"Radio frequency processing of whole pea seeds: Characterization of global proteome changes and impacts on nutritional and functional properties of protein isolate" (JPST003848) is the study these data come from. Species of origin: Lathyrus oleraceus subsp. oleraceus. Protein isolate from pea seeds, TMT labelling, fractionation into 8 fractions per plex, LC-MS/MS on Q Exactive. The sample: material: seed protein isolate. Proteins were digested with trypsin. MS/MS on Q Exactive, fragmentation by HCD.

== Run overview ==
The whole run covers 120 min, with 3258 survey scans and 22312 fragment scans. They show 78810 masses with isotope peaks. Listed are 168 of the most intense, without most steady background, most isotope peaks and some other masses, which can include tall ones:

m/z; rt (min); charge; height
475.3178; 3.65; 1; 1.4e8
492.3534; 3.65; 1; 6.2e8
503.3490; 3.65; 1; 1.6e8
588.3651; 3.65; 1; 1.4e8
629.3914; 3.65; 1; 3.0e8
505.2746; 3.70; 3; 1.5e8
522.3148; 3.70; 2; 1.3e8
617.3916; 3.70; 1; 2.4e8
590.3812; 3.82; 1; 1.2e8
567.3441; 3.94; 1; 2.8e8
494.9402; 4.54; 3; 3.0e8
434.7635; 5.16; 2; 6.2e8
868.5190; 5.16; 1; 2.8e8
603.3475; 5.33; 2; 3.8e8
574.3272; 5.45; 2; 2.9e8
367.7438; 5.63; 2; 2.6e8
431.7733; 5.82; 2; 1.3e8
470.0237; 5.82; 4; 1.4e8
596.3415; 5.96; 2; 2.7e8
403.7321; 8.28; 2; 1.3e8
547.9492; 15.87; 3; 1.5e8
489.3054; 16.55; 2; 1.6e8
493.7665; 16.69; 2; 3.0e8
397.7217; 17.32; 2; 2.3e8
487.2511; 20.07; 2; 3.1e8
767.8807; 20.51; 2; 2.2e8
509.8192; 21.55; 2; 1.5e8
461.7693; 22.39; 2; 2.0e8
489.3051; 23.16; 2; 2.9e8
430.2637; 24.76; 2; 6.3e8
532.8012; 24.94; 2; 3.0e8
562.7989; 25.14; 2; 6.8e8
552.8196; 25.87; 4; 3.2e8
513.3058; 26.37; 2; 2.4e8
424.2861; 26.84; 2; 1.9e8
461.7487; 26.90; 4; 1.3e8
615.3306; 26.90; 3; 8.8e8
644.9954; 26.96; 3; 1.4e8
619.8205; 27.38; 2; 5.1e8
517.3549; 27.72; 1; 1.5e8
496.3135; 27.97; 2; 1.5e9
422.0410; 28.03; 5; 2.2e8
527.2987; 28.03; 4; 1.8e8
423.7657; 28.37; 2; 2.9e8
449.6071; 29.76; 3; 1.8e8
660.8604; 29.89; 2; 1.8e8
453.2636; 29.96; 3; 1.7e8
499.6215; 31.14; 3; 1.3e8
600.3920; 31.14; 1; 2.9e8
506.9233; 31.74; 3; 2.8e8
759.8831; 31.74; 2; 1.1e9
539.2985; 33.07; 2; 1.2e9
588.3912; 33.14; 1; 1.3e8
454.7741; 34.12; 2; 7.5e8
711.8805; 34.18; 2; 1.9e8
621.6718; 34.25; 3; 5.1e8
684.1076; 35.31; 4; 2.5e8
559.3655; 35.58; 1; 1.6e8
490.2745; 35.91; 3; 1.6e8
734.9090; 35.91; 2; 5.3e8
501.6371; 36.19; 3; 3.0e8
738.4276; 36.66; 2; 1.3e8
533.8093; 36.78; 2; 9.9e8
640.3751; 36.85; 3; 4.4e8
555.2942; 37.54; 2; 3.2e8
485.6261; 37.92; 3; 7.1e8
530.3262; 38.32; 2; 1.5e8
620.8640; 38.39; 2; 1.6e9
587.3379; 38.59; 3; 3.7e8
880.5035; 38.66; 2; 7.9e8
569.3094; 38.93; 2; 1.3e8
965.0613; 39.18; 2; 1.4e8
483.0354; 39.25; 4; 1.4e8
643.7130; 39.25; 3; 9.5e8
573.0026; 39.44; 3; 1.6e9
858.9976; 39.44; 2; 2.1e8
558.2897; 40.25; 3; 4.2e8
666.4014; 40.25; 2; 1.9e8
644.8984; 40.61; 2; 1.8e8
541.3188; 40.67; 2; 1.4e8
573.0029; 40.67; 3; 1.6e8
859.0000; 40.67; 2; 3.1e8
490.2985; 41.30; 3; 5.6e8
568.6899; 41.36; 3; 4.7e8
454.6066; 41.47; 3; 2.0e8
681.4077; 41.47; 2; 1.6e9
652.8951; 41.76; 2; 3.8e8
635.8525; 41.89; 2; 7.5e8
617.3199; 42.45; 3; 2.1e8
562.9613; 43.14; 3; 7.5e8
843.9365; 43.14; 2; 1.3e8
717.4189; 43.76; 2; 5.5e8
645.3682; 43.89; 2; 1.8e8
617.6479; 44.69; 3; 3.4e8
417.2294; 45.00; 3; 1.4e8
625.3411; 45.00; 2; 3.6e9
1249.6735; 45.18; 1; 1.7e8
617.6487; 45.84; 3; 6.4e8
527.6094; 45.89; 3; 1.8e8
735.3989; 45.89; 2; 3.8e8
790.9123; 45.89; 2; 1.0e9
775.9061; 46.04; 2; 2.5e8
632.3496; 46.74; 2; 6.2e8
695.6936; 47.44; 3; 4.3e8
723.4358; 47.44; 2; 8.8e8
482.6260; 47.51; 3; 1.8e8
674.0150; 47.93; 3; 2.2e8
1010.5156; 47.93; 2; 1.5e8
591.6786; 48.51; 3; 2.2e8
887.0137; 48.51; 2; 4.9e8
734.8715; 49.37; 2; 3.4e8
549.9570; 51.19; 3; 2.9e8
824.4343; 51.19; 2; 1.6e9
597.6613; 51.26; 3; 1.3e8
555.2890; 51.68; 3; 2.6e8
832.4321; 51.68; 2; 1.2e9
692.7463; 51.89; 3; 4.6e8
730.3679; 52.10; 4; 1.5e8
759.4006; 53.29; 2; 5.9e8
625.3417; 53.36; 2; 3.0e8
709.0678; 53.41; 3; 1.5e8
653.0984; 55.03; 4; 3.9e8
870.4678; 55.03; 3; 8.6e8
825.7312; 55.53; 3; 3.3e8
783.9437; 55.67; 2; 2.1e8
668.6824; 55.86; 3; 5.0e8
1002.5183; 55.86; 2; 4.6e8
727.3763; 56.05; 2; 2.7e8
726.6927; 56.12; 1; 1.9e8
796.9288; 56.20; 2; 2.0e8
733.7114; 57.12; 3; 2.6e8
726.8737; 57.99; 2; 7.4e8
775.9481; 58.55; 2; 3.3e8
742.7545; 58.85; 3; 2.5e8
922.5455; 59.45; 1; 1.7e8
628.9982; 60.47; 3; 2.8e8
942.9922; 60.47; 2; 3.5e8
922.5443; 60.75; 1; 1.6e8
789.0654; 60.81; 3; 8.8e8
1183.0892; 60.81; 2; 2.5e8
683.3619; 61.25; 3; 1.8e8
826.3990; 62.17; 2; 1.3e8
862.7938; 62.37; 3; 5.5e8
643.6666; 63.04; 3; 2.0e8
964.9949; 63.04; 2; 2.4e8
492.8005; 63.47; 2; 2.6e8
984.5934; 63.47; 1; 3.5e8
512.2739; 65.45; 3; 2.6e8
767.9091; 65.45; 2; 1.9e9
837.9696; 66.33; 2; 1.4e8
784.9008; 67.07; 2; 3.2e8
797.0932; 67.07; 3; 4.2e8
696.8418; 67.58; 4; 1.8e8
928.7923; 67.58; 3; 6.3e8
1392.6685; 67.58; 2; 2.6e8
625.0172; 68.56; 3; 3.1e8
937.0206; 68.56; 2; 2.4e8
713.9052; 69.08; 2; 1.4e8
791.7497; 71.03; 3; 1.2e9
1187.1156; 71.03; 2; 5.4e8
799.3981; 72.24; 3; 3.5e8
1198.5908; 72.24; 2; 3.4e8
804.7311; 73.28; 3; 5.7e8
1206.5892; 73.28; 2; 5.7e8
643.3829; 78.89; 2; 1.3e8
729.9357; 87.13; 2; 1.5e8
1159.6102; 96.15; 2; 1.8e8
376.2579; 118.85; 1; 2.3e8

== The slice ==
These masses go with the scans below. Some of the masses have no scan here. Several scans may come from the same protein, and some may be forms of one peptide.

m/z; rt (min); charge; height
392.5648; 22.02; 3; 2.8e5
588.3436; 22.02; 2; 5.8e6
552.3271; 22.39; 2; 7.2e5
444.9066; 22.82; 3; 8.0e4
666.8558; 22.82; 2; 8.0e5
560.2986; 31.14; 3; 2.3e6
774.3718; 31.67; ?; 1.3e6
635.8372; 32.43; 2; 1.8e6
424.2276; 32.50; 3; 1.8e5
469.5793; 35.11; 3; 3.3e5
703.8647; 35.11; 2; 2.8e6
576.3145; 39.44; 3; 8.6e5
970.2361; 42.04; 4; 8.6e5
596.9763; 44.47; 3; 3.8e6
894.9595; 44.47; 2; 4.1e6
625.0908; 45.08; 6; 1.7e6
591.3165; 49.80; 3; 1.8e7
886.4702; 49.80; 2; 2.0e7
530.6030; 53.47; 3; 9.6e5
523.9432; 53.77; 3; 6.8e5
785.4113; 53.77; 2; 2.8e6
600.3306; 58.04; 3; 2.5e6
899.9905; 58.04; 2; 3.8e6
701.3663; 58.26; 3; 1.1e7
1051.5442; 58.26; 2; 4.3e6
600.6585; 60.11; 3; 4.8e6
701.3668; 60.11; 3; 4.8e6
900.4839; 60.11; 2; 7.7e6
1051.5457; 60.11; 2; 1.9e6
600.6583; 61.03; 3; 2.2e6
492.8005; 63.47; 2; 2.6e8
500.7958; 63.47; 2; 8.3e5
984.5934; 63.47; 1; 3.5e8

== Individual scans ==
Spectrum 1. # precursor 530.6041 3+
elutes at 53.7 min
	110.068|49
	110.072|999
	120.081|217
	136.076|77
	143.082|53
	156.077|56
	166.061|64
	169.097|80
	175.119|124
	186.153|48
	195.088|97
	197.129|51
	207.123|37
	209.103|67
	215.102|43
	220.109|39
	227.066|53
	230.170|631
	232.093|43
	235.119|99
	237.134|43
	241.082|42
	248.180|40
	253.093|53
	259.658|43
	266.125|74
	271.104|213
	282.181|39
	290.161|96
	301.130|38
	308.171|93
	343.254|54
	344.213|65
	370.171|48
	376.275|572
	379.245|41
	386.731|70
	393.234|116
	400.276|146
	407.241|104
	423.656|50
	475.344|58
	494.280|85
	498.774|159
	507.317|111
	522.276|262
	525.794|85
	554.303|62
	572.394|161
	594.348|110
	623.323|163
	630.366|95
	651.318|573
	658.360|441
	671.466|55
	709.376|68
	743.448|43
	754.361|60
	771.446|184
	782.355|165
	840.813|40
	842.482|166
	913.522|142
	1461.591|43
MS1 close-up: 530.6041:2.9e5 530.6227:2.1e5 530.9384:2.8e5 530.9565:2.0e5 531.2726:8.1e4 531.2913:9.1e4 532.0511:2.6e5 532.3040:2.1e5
Fragment ions:
mz,ion
376.275,y1
507.317,y2
594.348,y3
709.376,y4
393.234,b1
522.276,b2
651.318,b3
782.355,b4
494.280,a2
623.323,a3
754.361,a4
136.076,immonium Y
230.170,tag ion
Rank 1: (+229.16)-YEEMVDSMK(+229.16)
Match probability: 0.99

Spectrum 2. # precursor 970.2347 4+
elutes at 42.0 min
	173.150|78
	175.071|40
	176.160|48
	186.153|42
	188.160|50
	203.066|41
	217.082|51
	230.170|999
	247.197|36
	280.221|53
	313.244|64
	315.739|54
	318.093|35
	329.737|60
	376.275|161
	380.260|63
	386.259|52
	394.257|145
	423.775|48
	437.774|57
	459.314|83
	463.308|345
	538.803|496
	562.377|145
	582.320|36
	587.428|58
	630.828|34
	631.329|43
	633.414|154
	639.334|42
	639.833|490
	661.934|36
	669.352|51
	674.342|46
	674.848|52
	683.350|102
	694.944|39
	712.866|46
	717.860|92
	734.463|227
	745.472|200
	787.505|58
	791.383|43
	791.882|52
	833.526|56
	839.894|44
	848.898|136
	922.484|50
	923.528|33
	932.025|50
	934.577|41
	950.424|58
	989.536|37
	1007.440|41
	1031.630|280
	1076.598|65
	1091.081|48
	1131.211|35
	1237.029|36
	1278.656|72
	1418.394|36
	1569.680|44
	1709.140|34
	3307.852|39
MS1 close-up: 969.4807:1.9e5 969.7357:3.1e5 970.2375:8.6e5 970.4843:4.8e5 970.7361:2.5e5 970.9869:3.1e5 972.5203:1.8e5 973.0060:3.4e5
Fragment ions:
mz,ion
376.275,y1
463.308,y2
562.377,y3
633.414,y4
734.463,y5
833.526,y6
934.577,y7
1031.630,y8
694.944,y9(2+)
745.472,y10(2+)
932.025,y13(2+)
989.536,y14(2+)
587.428,b1
329.737,b2(2+)
787.505,b3
394.257,b3(2+)
437.774,b4(2+)
1076.598,b6
538.803,b6(2+)
582.320,b7(2+)
1278.656,b8
639.833,b8(2+)
683.350,b9(2+)
791.383,b11(2+)
848.898,b12(2+)
1007.440,b15(2+)
630.828,b8-H2O(2+)
674.342,b9-H2O(2+)
717.860,b10-H2O(2+)
839.894,b12-H2O(2+)
175.071,internal SS
203.066,internal SD
217.082,internal ES
318.093,internal DSD
459.314,internal TK(+229.16)
230.170,tag ion
631.329,b8-H2O(2+) M+1
674.848,b9-H2O(2+) M+1
791.882,b11(2+) M+1
Rank 1: (+229.16)-K(+229.16)AESSDSDSSEDSDDEEDTK(+229.16)PTVTAVSK(+229.16) at M+2
Match probability: 0.99

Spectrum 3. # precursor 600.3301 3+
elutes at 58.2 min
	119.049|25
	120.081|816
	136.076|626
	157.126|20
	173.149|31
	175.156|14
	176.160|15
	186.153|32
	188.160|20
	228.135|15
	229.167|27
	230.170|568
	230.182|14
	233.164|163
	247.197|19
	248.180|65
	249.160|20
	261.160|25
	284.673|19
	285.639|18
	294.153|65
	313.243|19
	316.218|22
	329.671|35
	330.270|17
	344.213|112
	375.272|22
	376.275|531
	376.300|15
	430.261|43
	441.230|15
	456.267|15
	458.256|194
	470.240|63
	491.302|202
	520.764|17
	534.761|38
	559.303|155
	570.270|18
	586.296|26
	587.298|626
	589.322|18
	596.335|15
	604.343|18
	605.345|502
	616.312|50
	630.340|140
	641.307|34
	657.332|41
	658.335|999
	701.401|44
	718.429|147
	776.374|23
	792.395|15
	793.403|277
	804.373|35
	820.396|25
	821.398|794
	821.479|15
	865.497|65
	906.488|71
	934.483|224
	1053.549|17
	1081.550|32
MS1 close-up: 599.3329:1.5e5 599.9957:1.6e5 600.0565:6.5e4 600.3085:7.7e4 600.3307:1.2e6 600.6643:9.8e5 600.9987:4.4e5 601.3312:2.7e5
Fragment ions:
mz,ion
376.275,y1
491.302,y2
605.345,y3
718.429,y4
865.497,y5
344.213,b1
458.256,b2
587.298,b3
658.335,b4
821.398,b5
934.483,b6
1081.550,b7
701.401,y4-NH3
441.230,b2-NH3
570.270,b3-NH3
641.307,b4-NH3
804.373,b5-NH3
316.218,a1
430.261,a2
559.303,a3
630.340,a4
793.403,a5
906.488,a6
1053.549,a7
228.135,internal IN
233.164,internal LF-CO
261.160,internal LF
120.081,immonium F
136.076,immonium Y
230.170,tag ion
Rank 1: (+229.16)-NNEAYLFINDK(+229.16)
Match probability: 0.99

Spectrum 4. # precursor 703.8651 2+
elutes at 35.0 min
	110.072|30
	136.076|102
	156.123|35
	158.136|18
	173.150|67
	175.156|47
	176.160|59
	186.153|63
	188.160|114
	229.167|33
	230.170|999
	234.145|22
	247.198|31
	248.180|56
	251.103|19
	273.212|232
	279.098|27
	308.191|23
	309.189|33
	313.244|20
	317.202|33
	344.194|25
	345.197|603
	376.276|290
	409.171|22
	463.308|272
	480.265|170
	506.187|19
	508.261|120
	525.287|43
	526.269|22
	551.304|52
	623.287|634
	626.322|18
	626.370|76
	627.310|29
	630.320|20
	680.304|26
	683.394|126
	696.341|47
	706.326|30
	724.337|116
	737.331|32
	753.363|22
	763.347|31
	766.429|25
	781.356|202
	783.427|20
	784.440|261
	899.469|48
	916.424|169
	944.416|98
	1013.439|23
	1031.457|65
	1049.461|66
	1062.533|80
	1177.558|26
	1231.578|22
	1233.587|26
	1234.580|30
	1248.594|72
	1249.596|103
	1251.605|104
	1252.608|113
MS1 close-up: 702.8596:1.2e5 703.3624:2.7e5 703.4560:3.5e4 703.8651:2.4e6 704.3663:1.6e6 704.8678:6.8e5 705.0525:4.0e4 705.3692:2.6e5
Fragment ions:
mz,ion
376.276,y1
463.308,y2
626.370,y3
683.394,y4
784.440,y5
899.469,y6
1062.533,y7
345.197,b1
508.261,b2
623.287,b3
724.337,b4
781.356,b5
944.416,b6
1031.457,b7
766.429,y5-H2O
706.326,b4-H2O
763.347,b5-H2O
1013.439,b7-H2O
317.202,a1
480.265,a2
696.341,a4
753.363,a5
916.424,a6
251.103,internal YS
279.098,internal YD
409.171,internal TGYS
136.076,immonium Y
230.170,tag ion
Rank 1: (+229.16)-DYDTGYSK(+229.16)
Match probability: 0.99

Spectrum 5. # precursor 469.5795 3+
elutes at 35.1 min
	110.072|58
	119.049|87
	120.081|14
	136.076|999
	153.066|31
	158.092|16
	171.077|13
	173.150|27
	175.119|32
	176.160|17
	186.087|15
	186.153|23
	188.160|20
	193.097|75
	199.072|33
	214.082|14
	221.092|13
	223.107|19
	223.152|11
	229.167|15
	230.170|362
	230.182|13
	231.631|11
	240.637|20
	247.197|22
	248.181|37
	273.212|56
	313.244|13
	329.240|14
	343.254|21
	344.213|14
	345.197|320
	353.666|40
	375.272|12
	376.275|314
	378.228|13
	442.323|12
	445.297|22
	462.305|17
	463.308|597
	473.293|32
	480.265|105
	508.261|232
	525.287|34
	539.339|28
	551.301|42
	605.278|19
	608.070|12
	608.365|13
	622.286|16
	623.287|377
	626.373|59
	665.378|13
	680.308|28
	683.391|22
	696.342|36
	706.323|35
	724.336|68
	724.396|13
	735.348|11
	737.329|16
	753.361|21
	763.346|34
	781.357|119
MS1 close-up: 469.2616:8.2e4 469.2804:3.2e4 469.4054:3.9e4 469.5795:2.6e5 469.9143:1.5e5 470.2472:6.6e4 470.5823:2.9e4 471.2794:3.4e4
The same neutral mass as scan 4, in a different charge state and at about the same time. The peaks in common include scan 4's b2, b3, b4, b5, y1, y2, y3 and y4.
Fragment ions:
mz,ion
376.275,y1
463.308,y2
626.373,y3
683.391,y4
345.197,b1
508.261,b2
623.287,b3
724.336,b4
781.357,b5
445.297,y2-H2O
223.152,y2-H2O(2+)
608.365,y3-H2O
665.378,y4-H2O
605.278,b3-H2O
706.323,b4-H2O
763.346,b5-H2O
480.265,a2
696.342,a4
753.361,a5
193.097,internal GY-CO
221.092,internal GY
136.076,immonium Y
230.170,tag ion
Rank 1: (+229.16)-DYDTGYSK(+229.16)
Match probability: 0.99

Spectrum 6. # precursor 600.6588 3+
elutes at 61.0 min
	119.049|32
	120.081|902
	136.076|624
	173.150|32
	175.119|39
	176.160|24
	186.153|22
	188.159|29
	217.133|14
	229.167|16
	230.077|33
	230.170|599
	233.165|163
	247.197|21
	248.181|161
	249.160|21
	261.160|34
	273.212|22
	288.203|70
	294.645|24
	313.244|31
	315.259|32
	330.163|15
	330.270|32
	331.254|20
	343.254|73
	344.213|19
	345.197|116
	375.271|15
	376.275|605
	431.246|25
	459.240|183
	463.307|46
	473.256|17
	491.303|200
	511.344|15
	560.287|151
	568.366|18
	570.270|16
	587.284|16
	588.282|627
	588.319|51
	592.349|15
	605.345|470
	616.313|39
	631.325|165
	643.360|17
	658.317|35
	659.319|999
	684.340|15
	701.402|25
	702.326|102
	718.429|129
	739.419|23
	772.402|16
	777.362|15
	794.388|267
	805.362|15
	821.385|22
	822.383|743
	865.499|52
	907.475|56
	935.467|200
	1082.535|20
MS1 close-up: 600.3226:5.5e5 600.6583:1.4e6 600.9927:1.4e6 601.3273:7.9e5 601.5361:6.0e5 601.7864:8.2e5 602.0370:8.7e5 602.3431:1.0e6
Compared with scan 3, this peptide measures about 0.99 Da heavier. Shared peaks include scan 3's y1, y2, y3, y4 and y5. Moved by the same mass: that scan's b1 to 345.197, b2 to 459.240, b3 to 588.282, b4 to 659.319, b5 to 822.383.
Fragment ions:
mz,ion
376.275,y1
491.303,y2
605.345,y3
718.429,y4
865.499,y5
345.197,b1
459.240,b2
588.282,b3
659.319,b4
822.383,b5
935.467,b6
1082.535,b7
588.319,y3-NH3
701.402,y4-NH3
570.270,b3-H2O
805.362,b5-NH3
431.246,a2
560.287,a3
631.325,a4
794.388,a5
907.475,a6
230.077,internal ND
233.165,internal LF-CO
261.160,internal LF
120.081,immonium F
136.076,immonium Y
230.170,tag ion
Rank 1: (+229.16)-N(+0.98)NEAYLFINDK(+229.16)
Match probability: 0.60
Other possibilities: (+229.16)-NN(+0.98)EAYLFINDK(+229.16) (confidence 0.40)
Same sequence; the site is what is uncertain.

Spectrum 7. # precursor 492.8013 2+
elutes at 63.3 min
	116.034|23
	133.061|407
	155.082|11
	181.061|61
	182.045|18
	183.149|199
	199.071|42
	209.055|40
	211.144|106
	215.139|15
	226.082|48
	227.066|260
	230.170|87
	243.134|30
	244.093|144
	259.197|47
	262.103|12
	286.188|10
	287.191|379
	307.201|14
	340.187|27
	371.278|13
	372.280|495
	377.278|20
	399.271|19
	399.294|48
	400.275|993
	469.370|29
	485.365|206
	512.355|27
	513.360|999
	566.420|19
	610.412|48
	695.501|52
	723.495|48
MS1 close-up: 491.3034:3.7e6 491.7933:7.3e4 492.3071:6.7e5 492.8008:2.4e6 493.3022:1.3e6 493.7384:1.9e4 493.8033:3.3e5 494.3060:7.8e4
Fragment ions:
mz,ion
133.061,y1
262.103,y2
287.191,b1
400.275,b2
513.360,b3
610.412,b4
723.495,b5
116.034,y1-NH3
244.093,y2-H2O
259.197,a1
372.280,a2
485.365,a3
695.501,a5
183.149,internal IP-CO
211.144,internal IP
215.139,internal LE-CO
243.134,internal LE
340.187,internal PLE
230.170,tag ion
Rank 1: (+229.16)-GIIPLEN
Match probability: 0.99

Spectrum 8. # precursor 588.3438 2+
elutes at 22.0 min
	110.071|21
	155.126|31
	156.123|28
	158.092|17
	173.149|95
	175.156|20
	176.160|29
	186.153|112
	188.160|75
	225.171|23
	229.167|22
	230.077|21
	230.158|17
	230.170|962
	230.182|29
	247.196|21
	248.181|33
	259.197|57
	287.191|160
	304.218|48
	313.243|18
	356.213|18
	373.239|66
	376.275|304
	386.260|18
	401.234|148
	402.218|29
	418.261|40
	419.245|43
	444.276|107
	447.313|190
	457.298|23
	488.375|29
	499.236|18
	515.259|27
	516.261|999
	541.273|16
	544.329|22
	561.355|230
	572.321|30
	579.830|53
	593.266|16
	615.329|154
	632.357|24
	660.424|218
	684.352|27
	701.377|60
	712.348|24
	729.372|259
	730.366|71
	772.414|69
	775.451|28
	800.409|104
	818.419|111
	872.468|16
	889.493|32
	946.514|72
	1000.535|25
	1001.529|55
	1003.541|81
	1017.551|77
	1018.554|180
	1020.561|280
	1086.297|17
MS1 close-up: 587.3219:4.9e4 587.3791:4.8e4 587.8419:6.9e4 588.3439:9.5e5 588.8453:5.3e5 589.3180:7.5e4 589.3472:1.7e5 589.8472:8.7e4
Fragment ions:
mz,ion
376.275,y1
447.313,y2
561.355,y3
660.424,y4
775.451,y5
889.493,y6
287.191,b1
401.234,b2
516.261,b3
615.329,b4
729.372,b5
800.409,b6
544.329,y3-NH3
872.468,y6-NH3
499.236,b3-NH3
712.348,b5-NH3
259.197,a1
373.239,a2
701.377,a5
772.414,a6
579.830,parent-NH3(2+)
230.077,internal ND
230.170,tag ion
Rank 1: (+229.16)-GNDVNAK(+229.16)
Match probability: 0.99

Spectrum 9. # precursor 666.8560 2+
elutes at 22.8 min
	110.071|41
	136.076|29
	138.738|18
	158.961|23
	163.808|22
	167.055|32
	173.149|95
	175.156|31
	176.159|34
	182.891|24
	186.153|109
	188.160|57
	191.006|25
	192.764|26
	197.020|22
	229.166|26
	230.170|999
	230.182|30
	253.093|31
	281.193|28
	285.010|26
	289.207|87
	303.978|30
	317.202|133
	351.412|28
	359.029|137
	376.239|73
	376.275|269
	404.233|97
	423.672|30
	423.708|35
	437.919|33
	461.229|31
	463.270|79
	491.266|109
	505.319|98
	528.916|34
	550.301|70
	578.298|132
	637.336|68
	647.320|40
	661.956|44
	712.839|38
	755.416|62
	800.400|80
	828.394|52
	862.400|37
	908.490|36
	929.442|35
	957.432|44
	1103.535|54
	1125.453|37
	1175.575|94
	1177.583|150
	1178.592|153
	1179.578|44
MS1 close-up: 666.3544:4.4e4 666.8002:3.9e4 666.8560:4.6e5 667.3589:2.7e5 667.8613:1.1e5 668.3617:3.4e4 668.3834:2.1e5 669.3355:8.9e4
Fragment ions:
mz,ion
376.275,y1
505.319,y2
755.416,y4
317.202,b1
404.233,b2
491.266,b3
578.298,b4
828.394,b6
957.432,b7
647.320,b5-H2O
289.207,a1
376.239,a2
463.270,a3
550.301,a4
800.400,a6
929.442,a7
136.076,immonium Y
230.170,tag ion
Rank 1: (+229.16)-SSSSSYEK(+229.16)
Match probability: 0.99

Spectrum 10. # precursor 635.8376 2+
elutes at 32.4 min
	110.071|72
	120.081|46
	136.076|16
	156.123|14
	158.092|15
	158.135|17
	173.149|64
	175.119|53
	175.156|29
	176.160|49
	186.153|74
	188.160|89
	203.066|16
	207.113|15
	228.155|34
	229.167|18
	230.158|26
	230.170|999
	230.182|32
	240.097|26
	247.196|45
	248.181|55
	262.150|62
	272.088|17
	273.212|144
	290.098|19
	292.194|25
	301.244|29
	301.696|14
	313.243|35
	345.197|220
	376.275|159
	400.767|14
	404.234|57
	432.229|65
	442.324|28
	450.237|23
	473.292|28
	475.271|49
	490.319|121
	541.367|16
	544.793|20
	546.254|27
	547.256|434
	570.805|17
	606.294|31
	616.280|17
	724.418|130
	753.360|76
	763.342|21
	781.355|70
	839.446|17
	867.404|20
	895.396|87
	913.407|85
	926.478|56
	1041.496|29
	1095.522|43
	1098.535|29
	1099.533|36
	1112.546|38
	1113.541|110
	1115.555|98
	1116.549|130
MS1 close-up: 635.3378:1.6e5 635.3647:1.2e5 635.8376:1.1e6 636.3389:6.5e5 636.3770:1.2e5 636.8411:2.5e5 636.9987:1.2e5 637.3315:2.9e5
Fragment ions:
mz,ion
376.275,y1
490.319,y2
724.418,y4
839.446,y5
926.478,y6
345.197,b1
432.229,b2
547.256,b3
781.355,b5
895.396,b6
473.292,y2-NH3
616.280,b4-H2O
763.342,b5-H2O
404.234,a2
753.360,a5
867.404,a6
272.088,internal SDS-H2O
290.098,internal SDS
120.081,immonium F
230.170,tag ion
Rank 1: (+229.16)-DSDSFNK(+229.16)
Match probability: 0.98

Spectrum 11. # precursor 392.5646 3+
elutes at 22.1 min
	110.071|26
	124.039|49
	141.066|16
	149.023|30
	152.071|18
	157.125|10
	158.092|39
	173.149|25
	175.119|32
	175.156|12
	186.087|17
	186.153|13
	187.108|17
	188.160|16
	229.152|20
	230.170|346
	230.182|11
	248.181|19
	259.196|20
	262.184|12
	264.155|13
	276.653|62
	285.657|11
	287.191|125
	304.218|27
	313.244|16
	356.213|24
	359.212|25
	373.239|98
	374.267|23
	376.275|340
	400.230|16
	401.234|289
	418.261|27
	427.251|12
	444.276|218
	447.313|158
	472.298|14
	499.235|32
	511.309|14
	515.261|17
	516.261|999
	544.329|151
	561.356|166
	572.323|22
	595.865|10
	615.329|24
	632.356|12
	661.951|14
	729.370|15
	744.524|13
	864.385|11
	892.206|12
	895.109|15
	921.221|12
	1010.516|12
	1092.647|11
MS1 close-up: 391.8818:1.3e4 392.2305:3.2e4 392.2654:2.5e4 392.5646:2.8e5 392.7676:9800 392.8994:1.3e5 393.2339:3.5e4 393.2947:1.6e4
Same neutral mass as scan 8, in a different charge state and at about the same time. Recurring here: that scan's b1, b2, b3, b4, b5, y1, y2 and y3.
Fragment ions:
mz,ion
376.275,y1
447.313,y2
561.356,y3
287.191,b1
401.234,b2
516.261,b3
615.329,b4
729.370,b5
544.329,y3-NH3
499.235,b3-NH3
259.196,a1
373.239,a2
158.092,internal NA-CO
186.087,internal NA
230.170,tag ion
Rank 1: (+229.16)-GNDVNAK(+229.16)
Match probability: 0.99

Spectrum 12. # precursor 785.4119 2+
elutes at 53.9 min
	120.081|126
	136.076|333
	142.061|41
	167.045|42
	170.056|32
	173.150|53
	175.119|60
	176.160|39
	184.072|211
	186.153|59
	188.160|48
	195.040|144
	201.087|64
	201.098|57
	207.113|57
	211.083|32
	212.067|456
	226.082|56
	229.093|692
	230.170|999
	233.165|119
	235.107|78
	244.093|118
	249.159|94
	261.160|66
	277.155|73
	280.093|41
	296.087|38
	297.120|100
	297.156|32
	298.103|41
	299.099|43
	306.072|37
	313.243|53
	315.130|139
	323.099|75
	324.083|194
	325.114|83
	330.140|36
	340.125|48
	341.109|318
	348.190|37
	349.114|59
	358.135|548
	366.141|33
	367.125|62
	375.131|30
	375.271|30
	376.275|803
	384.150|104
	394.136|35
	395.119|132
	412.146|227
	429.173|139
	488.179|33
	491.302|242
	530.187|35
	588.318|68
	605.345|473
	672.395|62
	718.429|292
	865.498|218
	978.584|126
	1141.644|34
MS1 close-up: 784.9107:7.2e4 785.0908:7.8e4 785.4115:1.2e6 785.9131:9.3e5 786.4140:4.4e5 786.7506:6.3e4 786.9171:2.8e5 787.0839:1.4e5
Against scan 3, the neutral mass is about 229.16 Da lighter. The peaks in common include scan 3's y1, y2, y3, y4 and y5. Shifted by that mass: scan 3's b2 to 229.093, b3 to 358.135, b4 to 429.173.
Fragment ions:
mz,ion
376.275,y1
491.302,y2
605.345,y3
718.429,y4
865.498,y5
978.584,y6
1141.644,y7
229.093,b2
358.135,b3
429.173,b4
588.318,y3-NH3
211.083,b2-H2O
212.067,b2-NH3
340.125,b3-H2O
341.109,b3-NH3
412.146,b4-NH3
201.098,a2
330.140,a3
201.087,internal EA
207.113,internal AY-CO
226.082,internal NE-H2O
233.165,internal LF-CO
235.107,internal AY
244.093,internal NE
249.159,internal YL-CO
261.160,internal LF
277.155,internal YL
297.120,internal NEA-H2O
315.130,internal NEA
348.190,internal AYL
120.081,immonium F
136.076,immonium Y
230.170,tag ion
Rank 1: NNEAYLFINDK(+229.16)
Match probability: 0.99

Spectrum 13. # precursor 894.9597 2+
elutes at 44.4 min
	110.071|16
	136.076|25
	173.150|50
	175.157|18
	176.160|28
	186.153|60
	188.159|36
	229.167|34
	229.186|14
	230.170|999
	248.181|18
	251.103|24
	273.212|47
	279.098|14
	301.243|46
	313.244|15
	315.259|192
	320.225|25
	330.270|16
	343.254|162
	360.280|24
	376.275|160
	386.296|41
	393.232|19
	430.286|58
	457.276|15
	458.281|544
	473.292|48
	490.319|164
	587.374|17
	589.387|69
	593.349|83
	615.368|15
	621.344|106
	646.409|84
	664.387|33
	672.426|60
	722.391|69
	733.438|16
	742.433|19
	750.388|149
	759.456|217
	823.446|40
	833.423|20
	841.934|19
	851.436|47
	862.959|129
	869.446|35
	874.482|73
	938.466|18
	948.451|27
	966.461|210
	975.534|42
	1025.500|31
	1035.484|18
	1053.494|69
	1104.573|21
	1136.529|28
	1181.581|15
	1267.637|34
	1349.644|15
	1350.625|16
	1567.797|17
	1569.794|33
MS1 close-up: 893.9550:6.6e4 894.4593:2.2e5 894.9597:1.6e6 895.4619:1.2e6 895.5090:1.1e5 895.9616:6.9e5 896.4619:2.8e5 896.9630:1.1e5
Fragment ions:
mz,ion
376.275,y1
490.319,y2
589.387,y3
343.254,b1
458.281,b2
621.344,b3
750.388,b4
851.436,b5
966.461,b6
1053.494,b7
473.292,y2-NH3
672.426,y4-CH4SO
759.456,y5-CH4SO
874.482,y6-CH4SO
975.534,y7-CH4SO
1104.573,y8-CH4SO
1267.637,y9-CH4SO
833.423,b5-H2O
948.451,b6-H2O
1035.484,b7-H2O
1136.529,b8-CH4SO
1349.644,b10-CH4SO
315.259,a1
430.286,a2
593.349,a3
722.391,a4
938.466,a6
1025.500,a7
862.959,parent-CH4SO(2+)
251.103,internal DY-CO
279.098,internal DY
136.076,immonium Y
230.170,tag ion
Rank 1: (+229.16)-IDYETN(+0.98)SM(+15.99)VNK(+229.16)
Match probability: 0.99

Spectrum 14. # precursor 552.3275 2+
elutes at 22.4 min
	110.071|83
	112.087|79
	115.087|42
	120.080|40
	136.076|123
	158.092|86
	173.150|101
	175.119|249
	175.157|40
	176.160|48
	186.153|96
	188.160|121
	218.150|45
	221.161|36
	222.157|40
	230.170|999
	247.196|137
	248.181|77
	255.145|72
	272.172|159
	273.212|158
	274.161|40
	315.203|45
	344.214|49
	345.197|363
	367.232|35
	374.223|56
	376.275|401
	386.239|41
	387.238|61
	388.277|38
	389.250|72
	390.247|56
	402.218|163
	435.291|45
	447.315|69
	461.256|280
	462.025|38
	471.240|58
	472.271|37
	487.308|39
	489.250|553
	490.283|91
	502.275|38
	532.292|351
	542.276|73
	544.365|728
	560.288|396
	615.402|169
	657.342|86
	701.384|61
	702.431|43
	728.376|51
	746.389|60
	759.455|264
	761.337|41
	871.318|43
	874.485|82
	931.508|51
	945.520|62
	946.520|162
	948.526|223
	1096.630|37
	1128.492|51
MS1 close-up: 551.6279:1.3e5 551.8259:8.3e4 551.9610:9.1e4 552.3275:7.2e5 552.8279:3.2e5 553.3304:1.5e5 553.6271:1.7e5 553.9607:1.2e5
Fragment ions:
mz,ion
376.275,y1
447.315,y2
544.365,y3
615.402,y4
702.431,y5
759.455,y6
345.197,b1
402.218,b2
489.250,b3
560.288,b4
657.342,b5
728.376,b6
471.240,b3-H2O
542.276,b4-H2O
374.223,a2
461.256,a3
532.292,a4
230.170,tag ion
Rank 1: (+229.16)-N(+0.98)GSAPAK(+229.16)
Match probability: 0.99

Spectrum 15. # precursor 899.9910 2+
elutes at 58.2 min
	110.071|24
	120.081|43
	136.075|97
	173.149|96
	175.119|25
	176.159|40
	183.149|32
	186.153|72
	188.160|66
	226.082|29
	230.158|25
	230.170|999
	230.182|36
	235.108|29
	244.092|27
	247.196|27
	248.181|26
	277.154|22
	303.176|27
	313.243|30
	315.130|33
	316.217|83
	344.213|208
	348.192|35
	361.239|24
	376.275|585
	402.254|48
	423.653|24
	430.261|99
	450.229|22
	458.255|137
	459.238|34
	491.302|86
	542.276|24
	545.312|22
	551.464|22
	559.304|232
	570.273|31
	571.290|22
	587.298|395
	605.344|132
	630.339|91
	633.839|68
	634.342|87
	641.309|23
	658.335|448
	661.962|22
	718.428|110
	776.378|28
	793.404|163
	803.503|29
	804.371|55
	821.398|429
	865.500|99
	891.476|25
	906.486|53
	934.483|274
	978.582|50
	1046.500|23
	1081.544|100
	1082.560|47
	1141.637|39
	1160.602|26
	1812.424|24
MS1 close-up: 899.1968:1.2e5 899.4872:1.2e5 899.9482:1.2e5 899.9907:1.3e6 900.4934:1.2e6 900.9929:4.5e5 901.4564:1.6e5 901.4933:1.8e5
Same neutral mass as scan 3, at another charge and at about the same time. Shared peaks include scan 3's b5, b6, b7, y1, y2, y3, y4 and y5.
Fragment ions:
mz,ion
376.275,y1
491.302,y2
605.344,y3
718.428,y4
865.500,y5
978.582,y6
1141.637,y7
344.213,b1
458.255,b2
587.298,b3
658.335,b4
821.398,b5
934.483,b6
1081.544,b7
570.273,b3-NH3
641.309,b4-NH3
804.371,b5-NH3
316.217,a1
430.261,a2
559.304,a3
630.339,a4
793.404,a5
906.486,a6
891.476,parent-NH3(2+)
226.082,internal NE-H2O
235.108,internal AY
244.092,internal NE
277.154,internal YL
315.130,internal NEA
348.192,internal AYL
120.081,immonium F
136.075,immonium Y
230.170,tag ion
Rank 1: (+229.16)-NNEAYLFINDK(+229.16)
Match probability: 0.99

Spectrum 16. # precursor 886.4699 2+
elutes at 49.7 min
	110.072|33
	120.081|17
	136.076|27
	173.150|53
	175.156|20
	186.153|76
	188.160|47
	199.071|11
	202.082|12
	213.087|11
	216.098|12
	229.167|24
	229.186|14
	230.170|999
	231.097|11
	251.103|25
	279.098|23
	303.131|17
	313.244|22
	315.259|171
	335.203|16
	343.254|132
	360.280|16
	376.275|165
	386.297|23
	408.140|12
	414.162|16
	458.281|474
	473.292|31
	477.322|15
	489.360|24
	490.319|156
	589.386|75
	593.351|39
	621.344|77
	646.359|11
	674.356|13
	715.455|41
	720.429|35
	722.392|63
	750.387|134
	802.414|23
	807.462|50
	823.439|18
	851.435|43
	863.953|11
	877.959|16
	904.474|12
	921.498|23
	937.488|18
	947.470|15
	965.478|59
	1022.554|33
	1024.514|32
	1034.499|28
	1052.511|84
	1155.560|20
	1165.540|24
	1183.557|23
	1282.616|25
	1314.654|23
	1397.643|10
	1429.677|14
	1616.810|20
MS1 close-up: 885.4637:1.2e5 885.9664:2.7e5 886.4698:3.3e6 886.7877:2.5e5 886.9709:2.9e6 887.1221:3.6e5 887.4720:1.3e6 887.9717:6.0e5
Relative to scan 13, this peptide measures about 16.98 Da lighter. Shared peaks include that scan's b1, b2, b3, b4, b5, y1, y2 and y3.
Fragment ions:
mz,ion
376.275,y1
490.319,y2
589.386,y3
720.429,y4
807.462,y5
921.498,y6
1022.554,y7
1314.654,y9
1429.677,y10
343.254,b1
458.281,b2
621.344,b3
750.387,b4
851.435,b5
965.478,b6
1052.511,b7
1183.557,b8
1282.616,b9
473.292,y2-NH3
904.474,y6-NH3
947.470,b6-H2O
1034.499,b7-H2O
1165.540,b8-H2O
315.259,a1
593.351,a3
722.392,a4
823.439,a5
937.488,a6
1024.514,a7
1155.560,a8
877.959,parent-NH3(2+)
202.082,internal NS
213.087,internal ET-H2O
216.098,internal TN
231.097,internal ET
251.103,internal DY-CO
279.098,internal DY
303.131,internal TNS
408.140,internal DYE
136.076,immonium Y
230.170,tag ion
Rank 1: (+229.16)-IDYETNSMVNK(+229.16)
Match probability: 0.99

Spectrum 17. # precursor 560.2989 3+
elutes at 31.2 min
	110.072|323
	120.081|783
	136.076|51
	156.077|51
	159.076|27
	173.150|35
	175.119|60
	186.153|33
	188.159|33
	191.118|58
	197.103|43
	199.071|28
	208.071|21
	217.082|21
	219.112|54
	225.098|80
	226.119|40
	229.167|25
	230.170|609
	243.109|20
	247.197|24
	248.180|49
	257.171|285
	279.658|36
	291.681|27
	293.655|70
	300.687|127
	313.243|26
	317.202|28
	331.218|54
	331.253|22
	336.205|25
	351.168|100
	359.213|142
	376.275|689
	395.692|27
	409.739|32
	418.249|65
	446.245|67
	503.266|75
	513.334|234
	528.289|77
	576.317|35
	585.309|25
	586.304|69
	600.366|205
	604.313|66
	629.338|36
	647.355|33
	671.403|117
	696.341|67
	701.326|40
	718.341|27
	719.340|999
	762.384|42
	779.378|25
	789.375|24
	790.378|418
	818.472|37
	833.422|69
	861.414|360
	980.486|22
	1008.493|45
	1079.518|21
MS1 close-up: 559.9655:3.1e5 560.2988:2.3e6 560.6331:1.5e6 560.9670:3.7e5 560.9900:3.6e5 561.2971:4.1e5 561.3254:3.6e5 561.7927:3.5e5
Fragment ions:
mz,ion
376.275,y1
513.334,y2
257.171,y2(2+)
600.366,y3
300.687,y3(2+)
671.403,y4
336.205,y4(2+)
818.472,y5
409.739,y5(2+)
359.213,b1
446.245,b2
503.266,b3
604.313,b4
719.340,b5
790.378,b6
861.414,b7
1079.518,b9
291.681,y3-H2O(2+)
586.304,b4-H2O
701.326,b5-H2O
331.218,a1
418.249,a2
576.317,a4
762.384,a6
833.422,a7
159.076,internal GT
191.118,internal AF-CO
197.103,internal SH-CO
199.071,internal TD-H2O
217.082,internal TD
219.112,internal AF
225.098,internal SH
110.072,immonium H
120.081,immonium F
230.170,tag ion
Rank 1: (+229.16)-ESGTDAAFASHK(+229.16)
Match probability: 0.99

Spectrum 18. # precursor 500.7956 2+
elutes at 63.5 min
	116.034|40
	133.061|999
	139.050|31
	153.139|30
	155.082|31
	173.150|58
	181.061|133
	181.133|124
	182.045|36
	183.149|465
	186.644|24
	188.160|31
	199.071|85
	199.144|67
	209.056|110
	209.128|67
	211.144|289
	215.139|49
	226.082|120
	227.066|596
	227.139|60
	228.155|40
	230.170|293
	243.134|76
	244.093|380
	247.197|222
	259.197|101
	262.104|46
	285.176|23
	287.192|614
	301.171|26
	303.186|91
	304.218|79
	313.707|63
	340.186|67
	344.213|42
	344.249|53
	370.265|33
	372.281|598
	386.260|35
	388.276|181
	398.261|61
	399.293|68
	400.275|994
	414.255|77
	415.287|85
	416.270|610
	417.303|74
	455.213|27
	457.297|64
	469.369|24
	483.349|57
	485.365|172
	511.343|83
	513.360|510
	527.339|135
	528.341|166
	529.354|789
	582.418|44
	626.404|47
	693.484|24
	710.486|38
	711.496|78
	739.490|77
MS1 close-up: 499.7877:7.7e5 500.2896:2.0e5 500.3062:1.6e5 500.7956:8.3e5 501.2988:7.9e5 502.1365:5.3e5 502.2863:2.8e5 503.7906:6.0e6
Fragment ions:
mz,ion
133.061,y1
262.104,y2
287.192,b1
400.275,b2
513.360,b3
626.404,b4
739.490,b5
116.034,y1-NH3
244.093,y2-H2O
259.197,a1
372.281,a2
485.365,a3
711.496,a5
199.144,internal IP(+15.99)-CO
215.139,internal LE-CO
227.139,internal IP(+15.99)
243.134,internal LE
230.170,tag ion
Rank 1: (+229.16)-GIIP(+15.99)LEN
Match probability: 0.30

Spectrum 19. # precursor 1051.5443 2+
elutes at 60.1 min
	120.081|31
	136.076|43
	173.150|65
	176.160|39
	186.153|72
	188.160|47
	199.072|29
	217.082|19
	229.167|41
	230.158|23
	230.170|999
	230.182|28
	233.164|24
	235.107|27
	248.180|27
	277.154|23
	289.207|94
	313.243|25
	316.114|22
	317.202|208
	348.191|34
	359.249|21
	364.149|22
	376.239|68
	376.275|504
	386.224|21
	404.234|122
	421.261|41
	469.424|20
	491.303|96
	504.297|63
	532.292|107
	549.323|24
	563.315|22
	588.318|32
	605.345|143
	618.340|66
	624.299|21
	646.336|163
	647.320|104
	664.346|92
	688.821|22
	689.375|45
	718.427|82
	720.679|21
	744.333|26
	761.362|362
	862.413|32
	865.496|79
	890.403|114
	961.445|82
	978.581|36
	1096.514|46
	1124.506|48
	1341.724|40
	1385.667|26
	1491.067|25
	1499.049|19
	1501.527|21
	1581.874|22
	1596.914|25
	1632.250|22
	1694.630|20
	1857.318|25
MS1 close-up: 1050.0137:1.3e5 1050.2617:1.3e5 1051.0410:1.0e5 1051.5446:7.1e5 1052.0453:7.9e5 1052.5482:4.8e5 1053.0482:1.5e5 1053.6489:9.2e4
Compared with scan 3, the neutral mass is about 303.11 Da heavier. The peaks in common include that scan's y1, y2, y3, y4 and y5. Moved by the same mass: that scan's b2 to 761.362 (b5 here), b3 to 890.403 (b6 here), b4 to 961.445 (b7 here), b5 to 1124.506 (b8 here).
Fragment ions:
mz,ion
376.275,y1
491.303,y2
605.345,y3
718.427,y4
865.496,y5
978.581,y6
1341.724,y9
317.202,b1
404.234,b2
532.292,b3
646.336,b4
761.362,b5
890.403,b6
961.445,b7
1124.506,b8
359.249,y1-NH3
588.318,y3-NH3
386.224,b2-H2O
744.333,b5-NH3
289.207,a1
376.239,a2
504.297,a3
618.340,a4
862.413,a6
1096.514,a8
235.107,internal AY
277.154,internal YL
316.114,internal N(+0.98)EA
348.191,internal AYL
364.149,internal EAY
120.081,immonium F
136.076,immonium Y
230.170,tag ion
Rank 1: (+229.16)-SSQNN(+0.98)EAYLFINDK(+229.16)
Match probability: 0.95

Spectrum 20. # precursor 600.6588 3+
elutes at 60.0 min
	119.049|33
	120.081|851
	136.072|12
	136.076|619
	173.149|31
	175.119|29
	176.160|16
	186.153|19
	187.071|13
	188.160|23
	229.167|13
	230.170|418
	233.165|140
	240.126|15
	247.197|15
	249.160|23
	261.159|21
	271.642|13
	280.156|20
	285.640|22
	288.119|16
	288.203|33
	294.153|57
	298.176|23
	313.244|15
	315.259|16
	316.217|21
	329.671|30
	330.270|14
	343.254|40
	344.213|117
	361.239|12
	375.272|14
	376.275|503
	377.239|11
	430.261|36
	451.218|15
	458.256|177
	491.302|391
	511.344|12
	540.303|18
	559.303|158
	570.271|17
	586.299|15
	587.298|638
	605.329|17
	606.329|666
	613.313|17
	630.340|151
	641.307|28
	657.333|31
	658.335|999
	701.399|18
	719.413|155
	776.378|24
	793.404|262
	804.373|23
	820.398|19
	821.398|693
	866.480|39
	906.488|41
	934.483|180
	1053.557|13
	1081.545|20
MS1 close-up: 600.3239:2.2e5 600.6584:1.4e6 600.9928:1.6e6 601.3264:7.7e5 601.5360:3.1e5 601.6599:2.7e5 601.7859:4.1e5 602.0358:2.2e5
Relative to scan 3, the neutral mass is about 0.99 Da heavier. The peaks in common include that scan's b2, b3, b4, b5, b6, b7, y1 and y2. Shifted by that mass: that scan's y3 to 606.329, y4 to 719.413, y5 to 866.480.
Fragment ions:
mz,ion
376.275,y1
491.302,y2
606.329,y3
719.413,y4
866.480,y5
344.213,b1
458.256,b2
587.298,b3
658.335,b4
821.398,b5
934.483,b6
1081.545,b7
701.399,y4-H2O
570.271,b3-NH3
641.307,b4-NH3
804.373,b5-NH3
316.217,a1
430.261,a2
559.303,a3
630.340,a4
793.404,a5
906.488,a6
1053.557,a7
233.165,internal LF-CO
261.159,internal LF
120.081,immonium F
136.076,immonium Y
230.170,tag ion
Rank 1: (+229.16)-NNEAYLFIN(+0.98)DK(+229.16)
Match probability: 0.99

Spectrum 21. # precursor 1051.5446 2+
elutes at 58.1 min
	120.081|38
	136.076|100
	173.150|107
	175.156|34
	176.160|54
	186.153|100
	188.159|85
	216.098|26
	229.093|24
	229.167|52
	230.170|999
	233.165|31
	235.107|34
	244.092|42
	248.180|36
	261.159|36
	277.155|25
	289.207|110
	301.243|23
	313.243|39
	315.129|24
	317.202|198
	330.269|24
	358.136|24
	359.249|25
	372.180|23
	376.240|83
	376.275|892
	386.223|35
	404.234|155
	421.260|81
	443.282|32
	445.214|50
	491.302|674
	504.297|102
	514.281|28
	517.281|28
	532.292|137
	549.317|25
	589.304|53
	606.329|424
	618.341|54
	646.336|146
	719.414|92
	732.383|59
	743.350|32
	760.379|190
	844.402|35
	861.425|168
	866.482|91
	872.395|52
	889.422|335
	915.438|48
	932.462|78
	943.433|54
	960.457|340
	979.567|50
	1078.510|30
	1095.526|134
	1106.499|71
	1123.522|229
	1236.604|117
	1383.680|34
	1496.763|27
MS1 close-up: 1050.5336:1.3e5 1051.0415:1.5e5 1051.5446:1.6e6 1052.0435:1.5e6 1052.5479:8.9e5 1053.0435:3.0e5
Same precursor as scan 19, but 2 min earlier. A modification may sit on another residue here, which would move the fragments between the two sites. Shared peaks include that scan's b1, b2, b3, b4, y1 and y2.
Fragment ions:
mz,ion
376.275,y1
491.302,y2
606.329,y3
719.414,y4
866.482,y5
979.567,y6
317.202,b1
404.234,b2
532.292,b3
646.336,b4
760.379,b5
889.422,b6
960.457,b7
1123.522,b8
1236.604,b9
1383.680,b10
1496.763,b11
359.249,y1-NH3
589.304,y3-NH3
386.223,b2-H2O
514.281,b3-H2O
743.350,b5-NH3
872.395,b6-NH3
943.433,b7-NH3
1106.499,b8-NH3
289.207,a1
376.240,a2
504.297,a3
618.341,a4
732.383,a5
861.425,a6
932.462,a7
1095.526,a8
216.098,internal SQ
229.093,internal NN
233.165,internal LF-CO
235.107,internal AY
244.092,internal NE
261.159,internal LF
277.155,internal YL
315.129,internal NEA
358.136,internal NNE
120.081,immonium F
136.076,immonium Y
230.170,tag ion
Rank 1: (+229.16)-SSQNNEAYLFIN(+0.98)DK(+229.16)
Match probability: 0.99

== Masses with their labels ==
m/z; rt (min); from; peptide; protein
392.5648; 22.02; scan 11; (+229.16)-GNDVNAK(+229.16); 14-3-3 domain-containing protein (A0A9D4X6D3)
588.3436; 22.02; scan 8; (+229.16)-GNDVNAK(+229.16); 14-3-3 domain-containing protein (A0A9D4X6D3)
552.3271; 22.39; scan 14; (+229.16)-N(+0.98)GSAPAK(+229.16); RRM domain-containing protein (A0A9D4VQF2)
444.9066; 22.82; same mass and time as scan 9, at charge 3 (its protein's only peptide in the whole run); (+229.16)-SSSSSYEK(+229.16); Nicotinamidase 2 (A0A9D4W6Y5) (rests on one peptide)
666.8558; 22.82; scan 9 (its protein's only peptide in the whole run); (+229.16)-SSSSSYEK(+229.16); Nicotinamidase 2 (A0A9D4W6Y5) (rests on one peptide)
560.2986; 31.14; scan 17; (+229.16)-ESGTDAAFASHK(+229.16); Albumin-2 (P08688)
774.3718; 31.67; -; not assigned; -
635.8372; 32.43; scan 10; (+229.16)-DSDSFNK(+229.16); RRM domain-containing protein (A0A9D4VQF2)
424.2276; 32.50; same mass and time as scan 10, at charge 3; (+229.16)-DSDSFNK(+229.16); RRM domain-containing protein (A0A9D4VQF2)
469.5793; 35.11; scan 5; (+229.16)-DYDTGYSK(+229.16); RRM domain-containing protein (A0A9D4VQF2)
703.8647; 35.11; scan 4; (+229.16)-DYDTGYSK(+229.16); RRM domain-containing protein (A0A9D4VQF2)
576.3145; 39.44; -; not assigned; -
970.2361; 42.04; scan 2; (+229.16)-K(+229.16)AESSDSDSSEDSDDEEDTK(+229.16)PTVTAVSK(+229.16) at M+2; RRM domain-containing protein (A0A9D4VQF2)
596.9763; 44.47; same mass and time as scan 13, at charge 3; (+229.16)-IDYETN(+0.98)SM(+15.99)VNK(+229.16); Albumin-2 (P08688)
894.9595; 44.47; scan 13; (+229.16)-IDYETN(+0.98)SM(+15.99)VNK(+229.16); Albumin-2 (P08688)
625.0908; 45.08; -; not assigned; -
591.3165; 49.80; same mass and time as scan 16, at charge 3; (+229.16)-IDYETNSMVNK(+229.16); Albumin-2 (P08688)
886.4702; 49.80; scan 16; (+229.16)-IDYETNSMVNK(+229.16); Albumin-2 (P08688)
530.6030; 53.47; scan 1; (+229.16)-YEEMVDSMK(+229.16); 14-3-3 domain-containing protein (A0A9D4X6D3)
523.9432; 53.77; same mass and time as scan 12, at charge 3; NNEAYLFINDK(+229.16); Albumin-2 (P08688)
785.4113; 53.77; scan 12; NNEAYLFINDK(+229.16); Albumin-2 (P08688)
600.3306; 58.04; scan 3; (+229.16)-NNEAYLFINDK(+229.16); Albumin-2 (P08688)
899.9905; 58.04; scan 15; (+229.16)-NNEAYLFINDK(+229.16); Albumin-2 (P08688)
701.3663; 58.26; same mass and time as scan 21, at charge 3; (+229.16)-SSQNNEAYLFIN(+0.98)DK(+229.16); Albumin-2 (P08688)
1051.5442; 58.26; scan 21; (+229.16)-SSQNNEAYLFIN(+0.98)DK(+229.16); Albumin-2 (P08688)
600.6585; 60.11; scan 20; (+229.16)-NNEAYLFIN(+0.98)DK(+229.16); Albumin-2 (P08688)
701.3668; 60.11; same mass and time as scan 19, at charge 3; (+229.16)-SSQNN(+0.98)EAYLFINDK(+229.16); Albumin-2 (P08688)
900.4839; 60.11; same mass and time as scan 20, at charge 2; (+229.16)-NNEAYLFIN(+0.98)DK(+229.16); Albumin-2 (P08688)
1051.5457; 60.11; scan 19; (+229.16)-SSQNN(+0.98)EAYLFINDK(+229.16); Albumin-2 (P08688)
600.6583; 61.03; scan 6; (+229.16)-N(+0.98)NEAYLFINDK(+229.16) (site uncertain); Albumin-2 (P08688)
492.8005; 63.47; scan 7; (+229.16)-GIIPLEN; Albumin-2 (P08688)
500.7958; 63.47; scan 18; (+229.16)-GIIP(+15.99)LEN (only a guess); Albumin-2 (P08688), if the peptide is right
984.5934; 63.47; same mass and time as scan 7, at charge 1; (+229.16)-GIIPLEN; Albumin-2 (P08688)

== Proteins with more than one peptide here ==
- Scans 1, 8 and 11: 2 peptides of 14-3-3 domain-containing protein (KIW84_057614, A0A9D4X6D3). These scans cover residues 23-31 and 77-83 of its 261 residues.
- Scans 2, 4, 5, 10 and 14: 4 peptides of RRM domain-containing protein (KIW84_074014, A0A9D4VQF2). These scans cover residues 173-179, 217-244, 489-496 and 505-511 of its 1673 residues.
- Scans 3, 6, 7, 12, 13, 15, 16, 17, 19, 20 and 21: 5 peptides of Albumin-2 (P08688). These scans cover residues 13-26, 144-154, 172-183 and 225-231 of its 231 residues. Scan 18 may belong here too.